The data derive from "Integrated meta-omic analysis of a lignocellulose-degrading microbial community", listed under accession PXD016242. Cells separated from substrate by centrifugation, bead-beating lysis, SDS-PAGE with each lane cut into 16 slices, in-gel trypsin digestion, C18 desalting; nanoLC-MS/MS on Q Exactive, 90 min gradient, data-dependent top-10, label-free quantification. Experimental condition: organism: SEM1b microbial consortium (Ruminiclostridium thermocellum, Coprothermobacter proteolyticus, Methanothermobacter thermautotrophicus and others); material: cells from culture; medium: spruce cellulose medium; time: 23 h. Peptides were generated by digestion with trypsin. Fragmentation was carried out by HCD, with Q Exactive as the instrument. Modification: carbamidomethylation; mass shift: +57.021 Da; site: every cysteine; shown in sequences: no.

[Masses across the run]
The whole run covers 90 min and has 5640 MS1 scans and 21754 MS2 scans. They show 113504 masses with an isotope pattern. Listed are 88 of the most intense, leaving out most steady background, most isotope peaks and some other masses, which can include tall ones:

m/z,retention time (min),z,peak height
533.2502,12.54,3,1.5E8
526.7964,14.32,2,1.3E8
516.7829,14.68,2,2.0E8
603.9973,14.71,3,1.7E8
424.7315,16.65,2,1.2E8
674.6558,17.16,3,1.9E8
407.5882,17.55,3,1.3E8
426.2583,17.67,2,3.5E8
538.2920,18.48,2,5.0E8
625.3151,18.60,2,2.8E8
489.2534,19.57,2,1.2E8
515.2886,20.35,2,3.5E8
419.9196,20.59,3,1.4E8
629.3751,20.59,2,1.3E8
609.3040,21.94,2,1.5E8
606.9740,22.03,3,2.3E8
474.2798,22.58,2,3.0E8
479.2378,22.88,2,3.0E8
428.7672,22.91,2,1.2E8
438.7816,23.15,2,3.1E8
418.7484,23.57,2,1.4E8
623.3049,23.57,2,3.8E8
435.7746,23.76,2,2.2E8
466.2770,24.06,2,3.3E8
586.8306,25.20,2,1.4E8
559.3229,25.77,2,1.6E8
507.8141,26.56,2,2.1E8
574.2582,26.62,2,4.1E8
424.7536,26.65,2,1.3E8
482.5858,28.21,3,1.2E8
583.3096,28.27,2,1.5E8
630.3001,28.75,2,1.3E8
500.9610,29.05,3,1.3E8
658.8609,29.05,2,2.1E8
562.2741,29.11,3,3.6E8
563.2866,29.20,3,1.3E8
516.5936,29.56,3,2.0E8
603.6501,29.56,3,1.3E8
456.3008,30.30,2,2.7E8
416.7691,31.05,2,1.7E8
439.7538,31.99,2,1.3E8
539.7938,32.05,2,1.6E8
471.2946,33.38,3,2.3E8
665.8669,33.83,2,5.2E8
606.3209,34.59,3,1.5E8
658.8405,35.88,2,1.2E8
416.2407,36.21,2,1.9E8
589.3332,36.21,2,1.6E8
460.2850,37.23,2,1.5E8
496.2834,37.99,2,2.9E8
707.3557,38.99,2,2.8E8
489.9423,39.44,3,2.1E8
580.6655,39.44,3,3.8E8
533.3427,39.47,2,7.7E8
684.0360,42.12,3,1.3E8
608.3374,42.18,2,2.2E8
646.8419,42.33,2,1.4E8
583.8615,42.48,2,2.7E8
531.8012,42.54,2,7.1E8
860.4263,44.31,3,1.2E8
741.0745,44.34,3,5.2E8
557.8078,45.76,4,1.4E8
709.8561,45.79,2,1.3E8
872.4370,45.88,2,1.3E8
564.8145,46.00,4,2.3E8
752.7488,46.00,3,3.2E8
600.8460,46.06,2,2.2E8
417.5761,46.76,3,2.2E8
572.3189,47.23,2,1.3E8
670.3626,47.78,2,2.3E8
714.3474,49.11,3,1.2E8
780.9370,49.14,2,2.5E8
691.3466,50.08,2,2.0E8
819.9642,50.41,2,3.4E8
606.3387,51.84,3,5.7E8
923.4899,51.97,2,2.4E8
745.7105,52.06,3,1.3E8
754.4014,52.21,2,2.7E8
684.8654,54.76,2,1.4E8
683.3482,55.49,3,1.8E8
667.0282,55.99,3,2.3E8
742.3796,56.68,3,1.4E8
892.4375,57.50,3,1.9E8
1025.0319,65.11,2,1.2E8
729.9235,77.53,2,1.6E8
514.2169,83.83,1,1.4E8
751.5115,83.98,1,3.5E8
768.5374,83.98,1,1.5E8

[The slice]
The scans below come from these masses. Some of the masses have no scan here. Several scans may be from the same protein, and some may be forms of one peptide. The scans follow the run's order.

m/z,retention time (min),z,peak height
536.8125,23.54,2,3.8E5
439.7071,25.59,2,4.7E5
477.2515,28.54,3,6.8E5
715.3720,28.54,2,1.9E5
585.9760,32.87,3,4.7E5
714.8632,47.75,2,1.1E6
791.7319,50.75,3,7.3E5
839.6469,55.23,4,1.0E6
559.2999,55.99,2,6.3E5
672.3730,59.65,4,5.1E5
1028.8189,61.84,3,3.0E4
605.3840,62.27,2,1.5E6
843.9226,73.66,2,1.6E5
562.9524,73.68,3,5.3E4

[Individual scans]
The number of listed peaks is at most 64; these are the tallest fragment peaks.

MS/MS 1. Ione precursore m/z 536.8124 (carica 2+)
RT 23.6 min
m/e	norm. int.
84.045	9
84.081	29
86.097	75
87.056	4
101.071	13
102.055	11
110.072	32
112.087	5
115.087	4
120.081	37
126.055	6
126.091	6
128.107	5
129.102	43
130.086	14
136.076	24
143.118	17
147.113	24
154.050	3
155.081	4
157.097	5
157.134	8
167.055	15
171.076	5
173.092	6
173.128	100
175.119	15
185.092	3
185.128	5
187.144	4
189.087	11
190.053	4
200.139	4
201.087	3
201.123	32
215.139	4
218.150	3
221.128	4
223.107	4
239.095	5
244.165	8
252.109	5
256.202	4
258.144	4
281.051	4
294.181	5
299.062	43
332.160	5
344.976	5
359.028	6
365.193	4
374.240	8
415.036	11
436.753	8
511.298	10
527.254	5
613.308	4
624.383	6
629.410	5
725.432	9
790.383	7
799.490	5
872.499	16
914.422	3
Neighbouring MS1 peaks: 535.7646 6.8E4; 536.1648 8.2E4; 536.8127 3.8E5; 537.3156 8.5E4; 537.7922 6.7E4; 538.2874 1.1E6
First choice: TVFTIHNLK (confidence 99%)
Assigned peaks:
* 147.113 = y1+
* 374.240 = y3+
* 511.298 = y4+
* 624.383 = y5+
* 725.432 = y6+
* 872.499 = y7+
* 436.753 = y7++
* 201.123 = b2+
* 129.102 = y1-H2O+
* 130.086 = y1-NH3+
* 173.128 = a2+
* 187.144 = int TI-CO
* 215.139 = int TI
* 252.109 = int HN
* 365.193 = int IHN
* 84.081 = immonium K-NH3
* 86.097 = immonium L/I
* 87.056 = immonium N
* 110.072 = immonium H
* 120.081 = immonium F

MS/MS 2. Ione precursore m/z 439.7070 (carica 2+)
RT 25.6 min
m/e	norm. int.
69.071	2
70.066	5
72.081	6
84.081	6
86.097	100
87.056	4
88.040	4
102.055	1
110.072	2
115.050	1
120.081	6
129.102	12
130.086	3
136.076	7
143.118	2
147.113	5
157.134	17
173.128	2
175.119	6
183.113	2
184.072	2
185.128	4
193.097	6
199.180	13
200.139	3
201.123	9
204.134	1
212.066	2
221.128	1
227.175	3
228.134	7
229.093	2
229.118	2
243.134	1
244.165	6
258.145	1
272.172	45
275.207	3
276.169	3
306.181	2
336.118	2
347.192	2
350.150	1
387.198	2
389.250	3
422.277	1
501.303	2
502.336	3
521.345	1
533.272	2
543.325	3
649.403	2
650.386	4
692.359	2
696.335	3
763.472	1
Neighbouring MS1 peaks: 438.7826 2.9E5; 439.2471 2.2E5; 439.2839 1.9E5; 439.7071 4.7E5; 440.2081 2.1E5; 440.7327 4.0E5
First choice: no peptide assigned

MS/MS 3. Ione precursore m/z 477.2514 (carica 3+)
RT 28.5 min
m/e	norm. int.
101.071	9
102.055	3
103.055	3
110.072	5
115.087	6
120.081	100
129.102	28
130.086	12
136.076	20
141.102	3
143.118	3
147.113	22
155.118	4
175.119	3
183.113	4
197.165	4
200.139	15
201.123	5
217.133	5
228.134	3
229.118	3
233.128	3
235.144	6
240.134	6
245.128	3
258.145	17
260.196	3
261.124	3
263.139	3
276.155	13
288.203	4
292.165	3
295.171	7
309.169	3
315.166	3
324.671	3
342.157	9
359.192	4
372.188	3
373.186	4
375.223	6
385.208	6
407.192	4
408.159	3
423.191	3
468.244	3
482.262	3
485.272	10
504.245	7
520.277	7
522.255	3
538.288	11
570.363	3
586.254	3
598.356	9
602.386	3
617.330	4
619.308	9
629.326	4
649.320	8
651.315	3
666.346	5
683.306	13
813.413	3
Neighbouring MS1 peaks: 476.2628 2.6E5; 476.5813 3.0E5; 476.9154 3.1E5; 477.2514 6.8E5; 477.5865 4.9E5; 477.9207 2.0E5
First choice: YKDIPFQYVEK (confidence 99%)
Assigned peaks:
* 147.113 = y1+
* 276.155 = y2+
* 375.223 = y3+
* 538.288 = y4+
* 666.346 = y5+
* 813.413 = y6+
* 292.165 = b2+
* 407.192 = b3+
* 520.277 = b4+
* 617.330 = b5+
* 309.169 = b5++
* 129.102 = y1-H2O+
* 130.086 = y1-NH3+
* 258.145 = y2-H2O+
* 649.320 = y5-NH3+
* 324.671 = y5-H2O++
* 201.123 = int DI-CO
* 217.133 = int PF-CO
* 229.118 = int DI
* 235.144 = int YV-CO
* 245.128 = int PF
* 263.139 = int YV
* 373.186 = int PFQ
* 101.071 = immonium Q
* 102.055 = immonium E
* 120.081 = immonium F
* 136.076 = immonium Y

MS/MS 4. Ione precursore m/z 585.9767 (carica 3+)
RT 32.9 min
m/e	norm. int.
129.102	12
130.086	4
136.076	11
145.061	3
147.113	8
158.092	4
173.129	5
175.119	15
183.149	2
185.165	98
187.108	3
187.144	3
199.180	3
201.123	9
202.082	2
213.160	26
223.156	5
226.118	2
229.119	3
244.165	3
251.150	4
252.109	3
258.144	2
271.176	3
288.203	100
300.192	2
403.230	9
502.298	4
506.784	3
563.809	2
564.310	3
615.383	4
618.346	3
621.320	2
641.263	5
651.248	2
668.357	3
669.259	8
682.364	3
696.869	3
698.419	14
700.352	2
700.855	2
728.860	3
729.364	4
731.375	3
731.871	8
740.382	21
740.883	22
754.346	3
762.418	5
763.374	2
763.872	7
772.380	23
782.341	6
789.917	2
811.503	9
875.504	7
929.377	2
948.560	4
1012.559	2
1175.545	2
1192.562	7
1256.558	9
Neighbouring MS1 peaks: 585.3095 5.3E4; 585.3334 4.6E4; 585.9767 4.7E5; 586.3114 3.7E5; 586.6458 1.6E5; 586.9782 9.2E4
First choice: LVSGGTDNHLM[Oxidation]LIDVR (confidence 99%)
Assigned peaks:
* 175.119 = y1+
* 502.298 = y4+
* 615.383 = y5+
* 762.418 = y6+
* 875.504 = y7+
* 1012.559 = y8+
* 506.784 = y8++
* 563.809 = y9++
* 621.320 = y10++
* 700.352 = y12++
* 728.860 = y13++
* 772.380 = y14++
* 213.160 = b2+
* 300.192 = b3+
* 158.092 = y1-NH3+
* 698.419 = y6-CH4SO+
* 811.503 = y7-CH4SO+
* 948.560 = y8-CH4SO+
* 668.357 = y12-CH4SO++
* 696.869 = y13-CH4SO++
* 740.382 = y14-CH4SO++
* 763.374 = y14-H2O++
* 763.872 = y14-NH3++
* 185.165 = a2+
* 202.082 = int SGG
* 564.310 = y9++ M+1
* 700.855 = y12++ M+1
* 729.364 = y13++ M+1
* 740.883 = y14-CH4SO++ M+1

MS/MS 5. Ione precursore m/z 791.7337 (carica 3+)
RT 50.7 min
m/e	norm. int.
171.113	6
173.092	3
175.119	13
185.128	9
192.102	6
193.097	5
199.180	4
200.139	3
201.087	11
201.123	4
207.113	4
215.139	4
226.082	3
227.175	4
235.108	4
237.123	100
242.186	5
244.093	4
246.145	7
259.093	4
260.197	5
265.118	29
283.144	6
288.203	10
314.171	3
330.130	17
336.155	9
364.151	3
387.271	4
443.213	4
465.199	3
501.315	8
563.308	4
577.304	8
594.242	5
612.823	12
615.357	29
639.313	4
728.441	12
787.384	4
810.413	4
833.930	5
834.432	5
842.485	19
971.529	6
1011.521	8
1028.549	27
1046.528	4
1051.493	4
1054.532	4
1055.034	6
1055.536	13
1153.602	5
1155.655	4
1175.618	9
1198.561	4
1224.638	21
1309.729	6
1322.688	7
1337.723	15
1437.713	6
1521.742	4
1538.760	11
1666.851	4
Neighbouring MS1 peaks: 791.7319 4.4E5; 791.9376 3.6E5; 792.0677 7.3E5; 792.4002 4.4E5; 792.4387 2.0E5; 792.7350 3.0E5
First choice: TYAEEIKTDFFGENLNNVLR (confidence 99%)
Assigned peaks:
* 175.119 = y1+
* 288.203 = y2+
* 387.271 = y3+
* 501.315 = y4+
* 615.357 = y5+
* 728.441 = y6+
* 842.485 = y7+
* 971.529 = y8+
* 1028.549 = y9+
* 1175.618 = y10+
* 1322.688 = y11+
* 1437.713 = y12+
* 1538.760 = y13+
* 1666.851 = y14+
* 833.930 = y14++
* 1055.034 = y18++
* 265.118 = b2+
* 336.155 = b3+
* 465.199 = b4+
* 594.242 = b5+
* 1051.493 = b9+
* 1198.561 = b10+
* 1011.521 = y9-NH3+
* 1521.742 = y13-NH3+
* 1046.528 = y18-NH3++
* 237.123 = a2+
* 173.092 = int AE-CO
* 201.087 = int AE
* 207.113 = int YA-CO
* 226.082 = int EN-H2O
* 235.108 = int YA
* 242.186 = int IK
* 244.093 = int EN
* 259.093 = int EE
* 330.130 = int AEE
* 364.151 = int YAE
* 443.213 = int AEEI
* 834.432 = y14++ M+1
* 1055.536 = y18++ M+1

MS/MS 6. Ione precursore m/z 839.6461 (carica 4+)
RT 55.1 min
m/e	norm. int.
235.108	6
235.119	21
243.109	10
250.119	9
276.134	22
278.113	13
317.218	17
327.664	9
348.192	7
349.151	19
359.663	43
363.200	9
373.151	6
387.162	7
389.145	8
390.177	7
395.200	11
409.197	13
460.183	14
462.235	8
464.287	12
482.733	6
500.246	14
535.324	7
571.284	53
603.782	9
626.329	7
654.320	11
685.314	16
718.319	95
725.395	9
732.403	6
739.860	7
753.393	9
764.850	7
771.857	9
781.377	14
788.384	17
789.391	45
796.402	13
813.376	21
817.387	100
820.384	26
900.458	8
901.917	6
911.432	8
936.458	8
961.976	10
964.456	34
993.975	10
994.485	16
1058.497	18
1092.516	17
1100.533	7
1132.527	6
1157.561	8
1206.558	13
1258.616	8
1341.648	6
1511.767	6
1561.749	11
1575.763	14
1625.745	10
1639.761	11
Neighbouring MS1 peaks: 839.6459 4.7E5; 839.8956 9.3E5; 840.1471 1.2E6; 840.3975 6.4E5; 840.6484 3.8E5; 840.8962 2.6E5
First choice: DRDIAM[Oxidation]VFQNYALYPHM[Oxidation]TVYDNMAFGLK (confidence 90%); else DRDIAM[Oxidation]VFQNYALYPHMTVYDNM[Oxidation]AFGLK (confidence 10%)
The doubt is over which residue is modified.
Assigned peaks (top candidate):
* 317.218 = y3+
* 464.287 = y4+
* 535.324 = y5+
* 1058.497 = y9+
* 1157.561 = y10+
* 1258.616 = y11+
* 771.857 = y13++
* 1639.761 = y14+
* 820.384 = y14++
* 901.917 = y15++
* 993.975 = y17++
* 1132.527 = y19++
* 387.162 = b3+
* 500.246 = b4+
* 571.284 = b5+
* 718.319 = b6+
* 359.663 = b6++
* 817.387 = b7+
* 409.197 = b7++
* 964.456 = b8+
* 482.733 = b8++
* 1092.516 = b9+
* 1206.558 = b10+
* 603.782 = b10++
* 685.314 = b11++
* 1341.648 = y12-CH4SO+
* 739.860 = y13-CH4SO++
* 1575.763 = y14-CH4SO+
* 788.384 = y14-CH4SO++
* 961.976 = y17-CH4SO++
* 1100.533 = y19-CH4SO++
* 654.320 = b6-CH4SO+
* 753.393 = b7-CH4SO+
* 900.458 = b8-CH4SO+
* 789.391 = a7+
* 936.458 = a8+
* 235.108 = int YA
* 235.119 = int PH
* 243.109 = int QN
* 250.119 = int NY-CO
* 276.134 = int FQ
* 278.113 = int NY
* 348.192 = int YAL
* 349.151 = int NYA
* 390.177 = int FQN
* 462.235 = int NYAL
* 994.485 = y17++ M+1

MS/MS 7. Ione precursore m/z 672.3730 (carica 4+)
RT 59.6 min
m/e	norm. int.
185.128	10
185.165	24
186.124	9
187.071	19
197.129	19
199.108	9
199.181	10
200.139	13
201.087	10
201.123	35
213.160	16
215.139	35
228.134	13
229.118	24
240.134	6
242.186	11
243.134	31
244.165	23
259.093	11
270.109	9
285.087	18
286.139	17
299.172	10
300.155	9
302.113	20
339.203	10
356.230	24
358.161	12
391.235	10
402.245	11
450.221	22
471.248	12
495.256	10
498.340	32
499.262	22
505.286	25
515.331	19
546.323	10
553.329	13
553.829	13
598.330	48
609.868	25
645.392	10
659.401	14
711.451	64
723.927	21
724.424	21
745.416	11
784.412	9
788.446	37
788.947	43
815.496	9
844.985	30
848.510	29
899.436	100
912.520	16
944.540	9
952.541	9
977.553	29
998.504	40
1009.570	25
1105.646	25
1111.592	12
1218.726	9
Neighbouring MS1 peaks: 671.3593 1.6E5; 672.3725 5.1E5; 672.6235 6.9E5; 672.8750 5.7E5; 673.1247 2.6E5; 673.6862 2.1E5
First choice: VRNEVWDVLEEVIKEHPVLLNR (confidence 99%)
Assigned peaks:
* 402.245 = y3+
* 515.331 = y4+
* 711.451 = y6+
* 356.230 = y6++
* 848.510 = y7+
* 977.553 = y8+
* 1105.646 = y9+
* 553.329 = y9++
* 1218.726 = y10+
* 609.868 = y10++
* 659.401 = y11++
* 723.927 = y12++
* 788.446 = y13++
* 844.985 = y14++
* 499.262 = b4+
* 598.330 = b5+
* 784.412 = b6+
* 899.436 = b7+
* 450.221 = b7++
* 998.504 = b8+
* 1111.592 = b9+
* 185.165 = int VL-CO
* 197.129 = int PV
* 200.139 = int LN-CO
* 201.123 = int EV-CO
* 213.160 = int VL
* 215.139 = int LE-CO
* 228.134 = int LN
* 229.118 = int EV
* 242.186 = int IK
* 243.134 = int LE
* 259.093 = int EE
* 302.113 = int WD
* 358.161 = int EEV
* 471.248 = int VLEE
* 553.829 = y9++ M+1
* 724.424 = y12++ M+1
* 788.947 = y13++ M+1

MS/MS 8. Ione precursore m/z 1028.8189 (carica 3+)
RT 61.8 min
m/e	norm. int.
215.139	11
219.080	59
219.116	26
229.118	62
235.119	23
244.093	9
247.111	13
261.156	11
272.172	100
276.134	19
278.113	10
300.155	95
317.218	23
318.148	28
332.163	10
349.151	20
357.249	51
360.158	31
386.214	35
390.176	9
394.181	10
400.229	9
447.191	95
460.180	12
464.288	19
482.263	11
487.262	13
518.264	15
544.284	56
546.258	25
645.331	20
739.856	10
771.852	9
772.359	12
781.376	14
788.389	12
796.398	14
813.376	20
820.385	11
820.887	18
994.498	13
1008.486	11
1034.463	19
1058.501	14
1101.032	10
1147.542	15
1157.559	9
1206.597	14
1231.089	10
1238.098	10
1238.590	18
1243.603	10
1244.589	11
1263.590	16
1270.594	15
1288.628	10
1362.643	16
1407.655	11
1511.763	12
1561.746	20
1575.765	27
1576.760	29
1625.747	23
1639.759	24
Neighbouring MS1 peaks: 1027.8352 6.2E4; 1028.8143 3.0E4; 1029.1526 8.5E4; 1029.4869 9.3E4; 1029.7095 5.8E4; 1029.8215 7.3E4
Relative to scan 6, this peptide measures about 271.12 Da lighter. The peaks in common include scan 6's y3+, y4+, y9+, y10+, y13++, y14+ and y14++. Shifted by that mass: that scan's b5+ to 300.155 (b3+ here), b6+ to 447.191 (b4+ here), b7+ to 546.258 (b5+ here).
First choice: DIAM[Oxidation]VFQNYALYPHM[Oxidation]TVYDNMAFGLK (confidence 90%)
Assigned peaks:
* 317.218 = y3+
* 464.288 = y4+
* 1058.501 = y9+
* 1157.559 = y10+
* 771.852 = y13++
* 1639.759 = y14+
* 820.385 = y14++
* 229.118 = b2+
* 300.155 = b3+
* 447.191 = b4+
* 546.258 = b5+
* 739.856 = y13-CH4SO++
* 1575.765 = y14-CH4SO+
* 788.389 = y14-CH4SO++
* 482.263 = b5-CH4SO+
* 518.264 = a5+
* 276.134 = int AFG
* 318.148 = int AM[Oxidation]V
* 332.163 = int IAM[Oxidation]
* 349.151 = int NYA
* 390.176 = int FQN
* 394.181 = int M[Oxidation]VF
* 772.359 = y13++ M+1
* 820.887 = y14++ M+1
* 1576.760 = y14-CH4SO+ M+1

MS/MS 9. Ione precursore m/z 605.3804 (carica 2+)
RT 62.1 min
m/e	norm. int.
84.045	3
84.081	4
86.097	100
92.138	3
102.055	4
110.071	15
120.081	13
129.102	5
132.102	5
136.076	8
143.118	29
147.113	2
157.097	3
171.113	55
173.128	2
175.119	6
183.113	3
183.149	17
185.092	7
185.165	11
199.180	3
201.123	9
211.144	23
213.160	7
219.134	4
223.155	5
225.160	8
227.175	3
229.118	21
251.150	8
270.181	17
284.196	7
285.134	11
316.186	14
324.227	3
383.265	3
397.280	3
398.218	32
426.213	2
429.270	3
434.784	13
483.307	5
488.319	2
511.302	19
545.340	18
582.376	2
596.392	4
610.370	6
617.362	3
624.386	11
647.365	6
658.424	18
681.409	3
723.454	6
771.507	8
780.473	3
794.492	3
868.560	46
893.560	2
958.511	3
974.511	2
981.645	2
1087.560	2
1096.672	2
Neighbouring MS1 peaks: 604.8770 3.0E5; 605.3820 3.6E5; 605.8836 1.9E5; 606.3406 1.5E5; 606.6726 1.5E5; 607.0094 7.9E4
First choice: IDIPLIGIISR (confidence 90%)
Assigned peaks:
* 175.119 = y1+
* 488.319 = y4+
* 545.340 = y5+
* 658.424 = y6+
* 771.507 = y7+
* 868.560 = y8+
* 434.784 = y8++
* 981.645 = y9+
* 1096.672 = y10+
* 229.118 = b2+
* 201.123 = a2+
* 284.196 = int LIG
* 324.227 = int IPL
* 397.280 = int LIGI
* 86.097 = immonium L/I
Probable co-eluting peptide: VFRPFPVDELAQALSK/3 at m/z 606.34, with y1+ 147.113, y6+ 617.362, b5+ 647.365, b8+ 958.511, y9+ 974.511, b9+ 1087.560

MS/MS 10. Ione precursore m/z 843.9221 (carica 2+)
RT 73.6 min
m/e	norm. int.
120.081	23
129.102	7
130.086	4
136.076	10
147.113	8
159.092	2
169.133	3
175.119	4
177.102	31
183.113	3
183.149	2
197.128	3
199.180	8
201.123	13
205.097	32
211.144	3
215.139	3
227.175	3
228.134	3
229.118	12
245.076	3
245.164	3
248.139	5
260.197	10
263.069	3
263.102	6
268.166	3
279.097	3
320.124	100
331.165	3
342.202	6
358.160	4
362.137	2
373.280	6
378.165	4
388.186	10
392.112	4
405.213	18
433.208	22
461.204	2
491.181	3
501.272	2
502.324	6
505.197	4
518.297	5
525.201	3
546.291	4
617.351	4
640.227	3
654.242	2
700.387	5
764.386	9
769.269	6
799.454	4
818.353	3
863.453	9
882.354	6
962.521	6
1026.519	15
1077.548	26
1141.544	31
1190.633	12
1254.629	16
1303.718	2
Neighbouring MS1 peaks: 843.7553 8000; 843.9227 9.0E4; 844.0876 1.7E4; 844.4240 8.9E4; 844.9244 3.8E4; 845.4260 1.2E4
First choice: GFDLIDYVM[Oxidation]DEILK (confidence 99%)
Assigned peaks:
* 147.113 = y1+
* 260.197 = y2+
* 373.280 = y3+
* 502.324 = y4+
* 617.351 = y5+
* 764.386 = y6+
* 863.453 = y7+
* 1026.519 = y8+
* 1141.544 = y9+
* 1254.629 = y10+
* 205.097 = b2+
* 320.124 = b3+
* 433.208 = b4+
* 546.291 = b5+
* 129.102 = y1-H2O+
* 130.086 = y1-NH3+
* 700.387 = y6-CH4SO+
* 799.454 = y7-CH4SO+
* 962.521 = y8-CH4SO+
* 1077.548 = y9-CH4SO+
* 1190.633 = y10-CH4SO+
* 1303.718 = y11-CH4SO+
* 177.102 = a2+
* 405.213 = a4+
* 518.297 = a5+
* 199.180 = int LI-CO
* 201.123 = int DL-CO
* 227.175 = int LI
* 229.118 = int DL
* 245.076 = int DE
* 263.069 = int M[Oxidation]D
* 263.102 = int FD
* 279.097 = int DY
* 342.202 = int DLI
* 358.160 = int DEI
* 362.137 = int VM[Oxidation]D
* 378.165 = int DYV
* 392.112 = int M[Oxidation]DE
* 491.181 = int VM[Oxidation]DE
* 505.197 = int M[Oxidation]DEI
* 525.201 = int DYVM[Oxidation]
* 120.081 = immonium F
* 136.076 = immonium Y

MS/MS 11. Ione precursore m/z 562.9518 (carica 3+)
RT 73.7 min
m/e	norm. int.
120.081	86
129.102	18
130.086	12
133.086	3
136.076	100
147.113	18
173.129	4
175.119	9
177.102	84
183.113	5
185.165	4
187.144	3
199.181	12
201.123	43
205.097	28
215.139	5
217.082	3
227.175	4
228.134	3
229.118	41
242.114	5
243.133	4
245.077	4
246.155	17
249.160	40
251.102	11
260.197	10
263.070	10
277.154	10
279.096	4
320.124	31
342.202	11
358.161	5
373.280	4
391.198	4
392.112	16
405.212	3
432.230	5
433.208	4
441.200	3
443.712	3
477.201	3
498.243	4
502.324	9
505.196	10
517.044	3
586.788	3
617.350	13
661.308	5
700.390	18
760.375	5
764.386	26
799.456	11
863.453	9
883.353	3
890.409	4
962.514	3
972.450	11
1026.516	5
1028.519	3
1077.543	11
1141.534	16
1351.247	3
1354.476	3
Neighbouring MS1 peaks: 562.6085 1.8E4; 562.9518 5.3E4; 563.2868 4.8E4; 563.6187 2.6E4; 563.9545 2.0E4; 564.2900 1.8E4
Same neutral mass as scan 10, in a different charge state and at about the same time. Shared peaks include that scan's y2+, y3+, y4+, y5+, y6+, y7+, y8+ and y9+.
First choice: GFDLIDYVM[Oxidation]DEILK (confidence 99%)
Assigned peaks:
* 147.113 = y1+
* 260.197 = y2+
* 373.280 = y3+
* 187.144 = y3++
* 502.324 = y4+
* 617.350 = y5+
* 764.386 = y6+
* 863.453 = y7+
* 432.230 = y7++
* 1026.516 = y8+
* 1141.534 = y9+
* 205.097 = b2+
* 320.124 = b3+
* 433.208 = b4+
* 129.102 = y1-H2O+
* 130.086 = y1-NH3+
* 700.390 = y6-CH4SO+
* 799.456 = y7-CH4SO+
* 962.514 = y8-CH4SO+
* 1077.543 = y9-CH4SO+
* 177.102 = a2+
* 405.212 = a4+
* 199.181 = int LI-CO
* 201.123 = int DL-CO
* 215.139 = int EI-CO
* 217.082 = int DE-CO
* 227.175 = int LI
* 229.118 = int DL
* 243.133 = int EI
* 245.077 = int DE
* 251.102 = int DY-CO
* 263.070 = int M[Oxidation]D
* 279.096 = int DY
* 342.202 = int DLI
* 358.161 = int DEI
* 392.112 = int M[Oxidation]DE
* 505.196 = int M[Oxidation]DEI
* 120.081 = immonium F
* 136.076 = immonium Y

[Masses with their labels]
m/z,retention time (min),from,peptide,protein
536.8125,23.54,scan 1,TVFTIHNLK,glgA
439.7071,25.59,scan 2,no label,-
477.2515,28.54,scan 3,YKDIPFQYVEK,glgA
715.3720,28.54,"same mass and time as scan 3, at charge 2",YKDIPFQYVEK,glgA
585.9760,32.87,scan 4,LVSGGTDNHLM[Oxidation]LIDVR,Glycine/serine hydroxymethyltransferase (A0A1H2YUA5)
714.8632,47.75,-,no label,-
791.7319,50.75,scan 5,TYAEEIKTDFFGENLNNVLR,glgA
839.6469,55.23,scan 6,DRDIAM[Oxidation]VFQNYALYPHM[Oxidation]TVYDNMAFGLK (site uncertain),"Carbohydrate ABC transporter ATP-binding protein, CUT1 family (A0A1H3E164)"
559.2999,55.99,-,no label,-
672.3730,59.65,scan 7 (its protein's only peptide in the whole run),VRNEVWDVLEEVIKEHPVLLNR,rpoC (rests on one peptide)
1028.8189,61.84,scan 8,DIAM[Oxidation]VFQNYALYPHM[Oxidation]TVYDNMAFGLK,"Carbohydrate ABC transporter ATP-binding protein, CUT1 family (A0A1H3E164)"
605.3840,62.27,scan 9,IDIPLIGIISR,glgA
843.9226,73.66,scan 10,GFDLIDYVM[Oxidation]DEILK,glgA
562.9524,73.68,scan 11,GFDLIDYVM[Oxidation]DEILK,glgA

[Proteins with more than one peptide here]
- Scans 1, 3, 5, 9, 10 and 11: 5 peptides of Glycogen synthase (glgA, A3DC42, Acetivibrio thermocellus). These scans cover residues 47-57, 161-169, 220-239, 294-304 and 310-323 of its 480 residues.
- Scans 6 and 8: 2 peptides of Carbohydrate ABC transporter ATP-binding protein, CUT1 family (SAMN05660923_02794, A0A1H3E164, Tepidimicrobium xylanilyticum). These scans cover residues 75-102 of its 368 residues.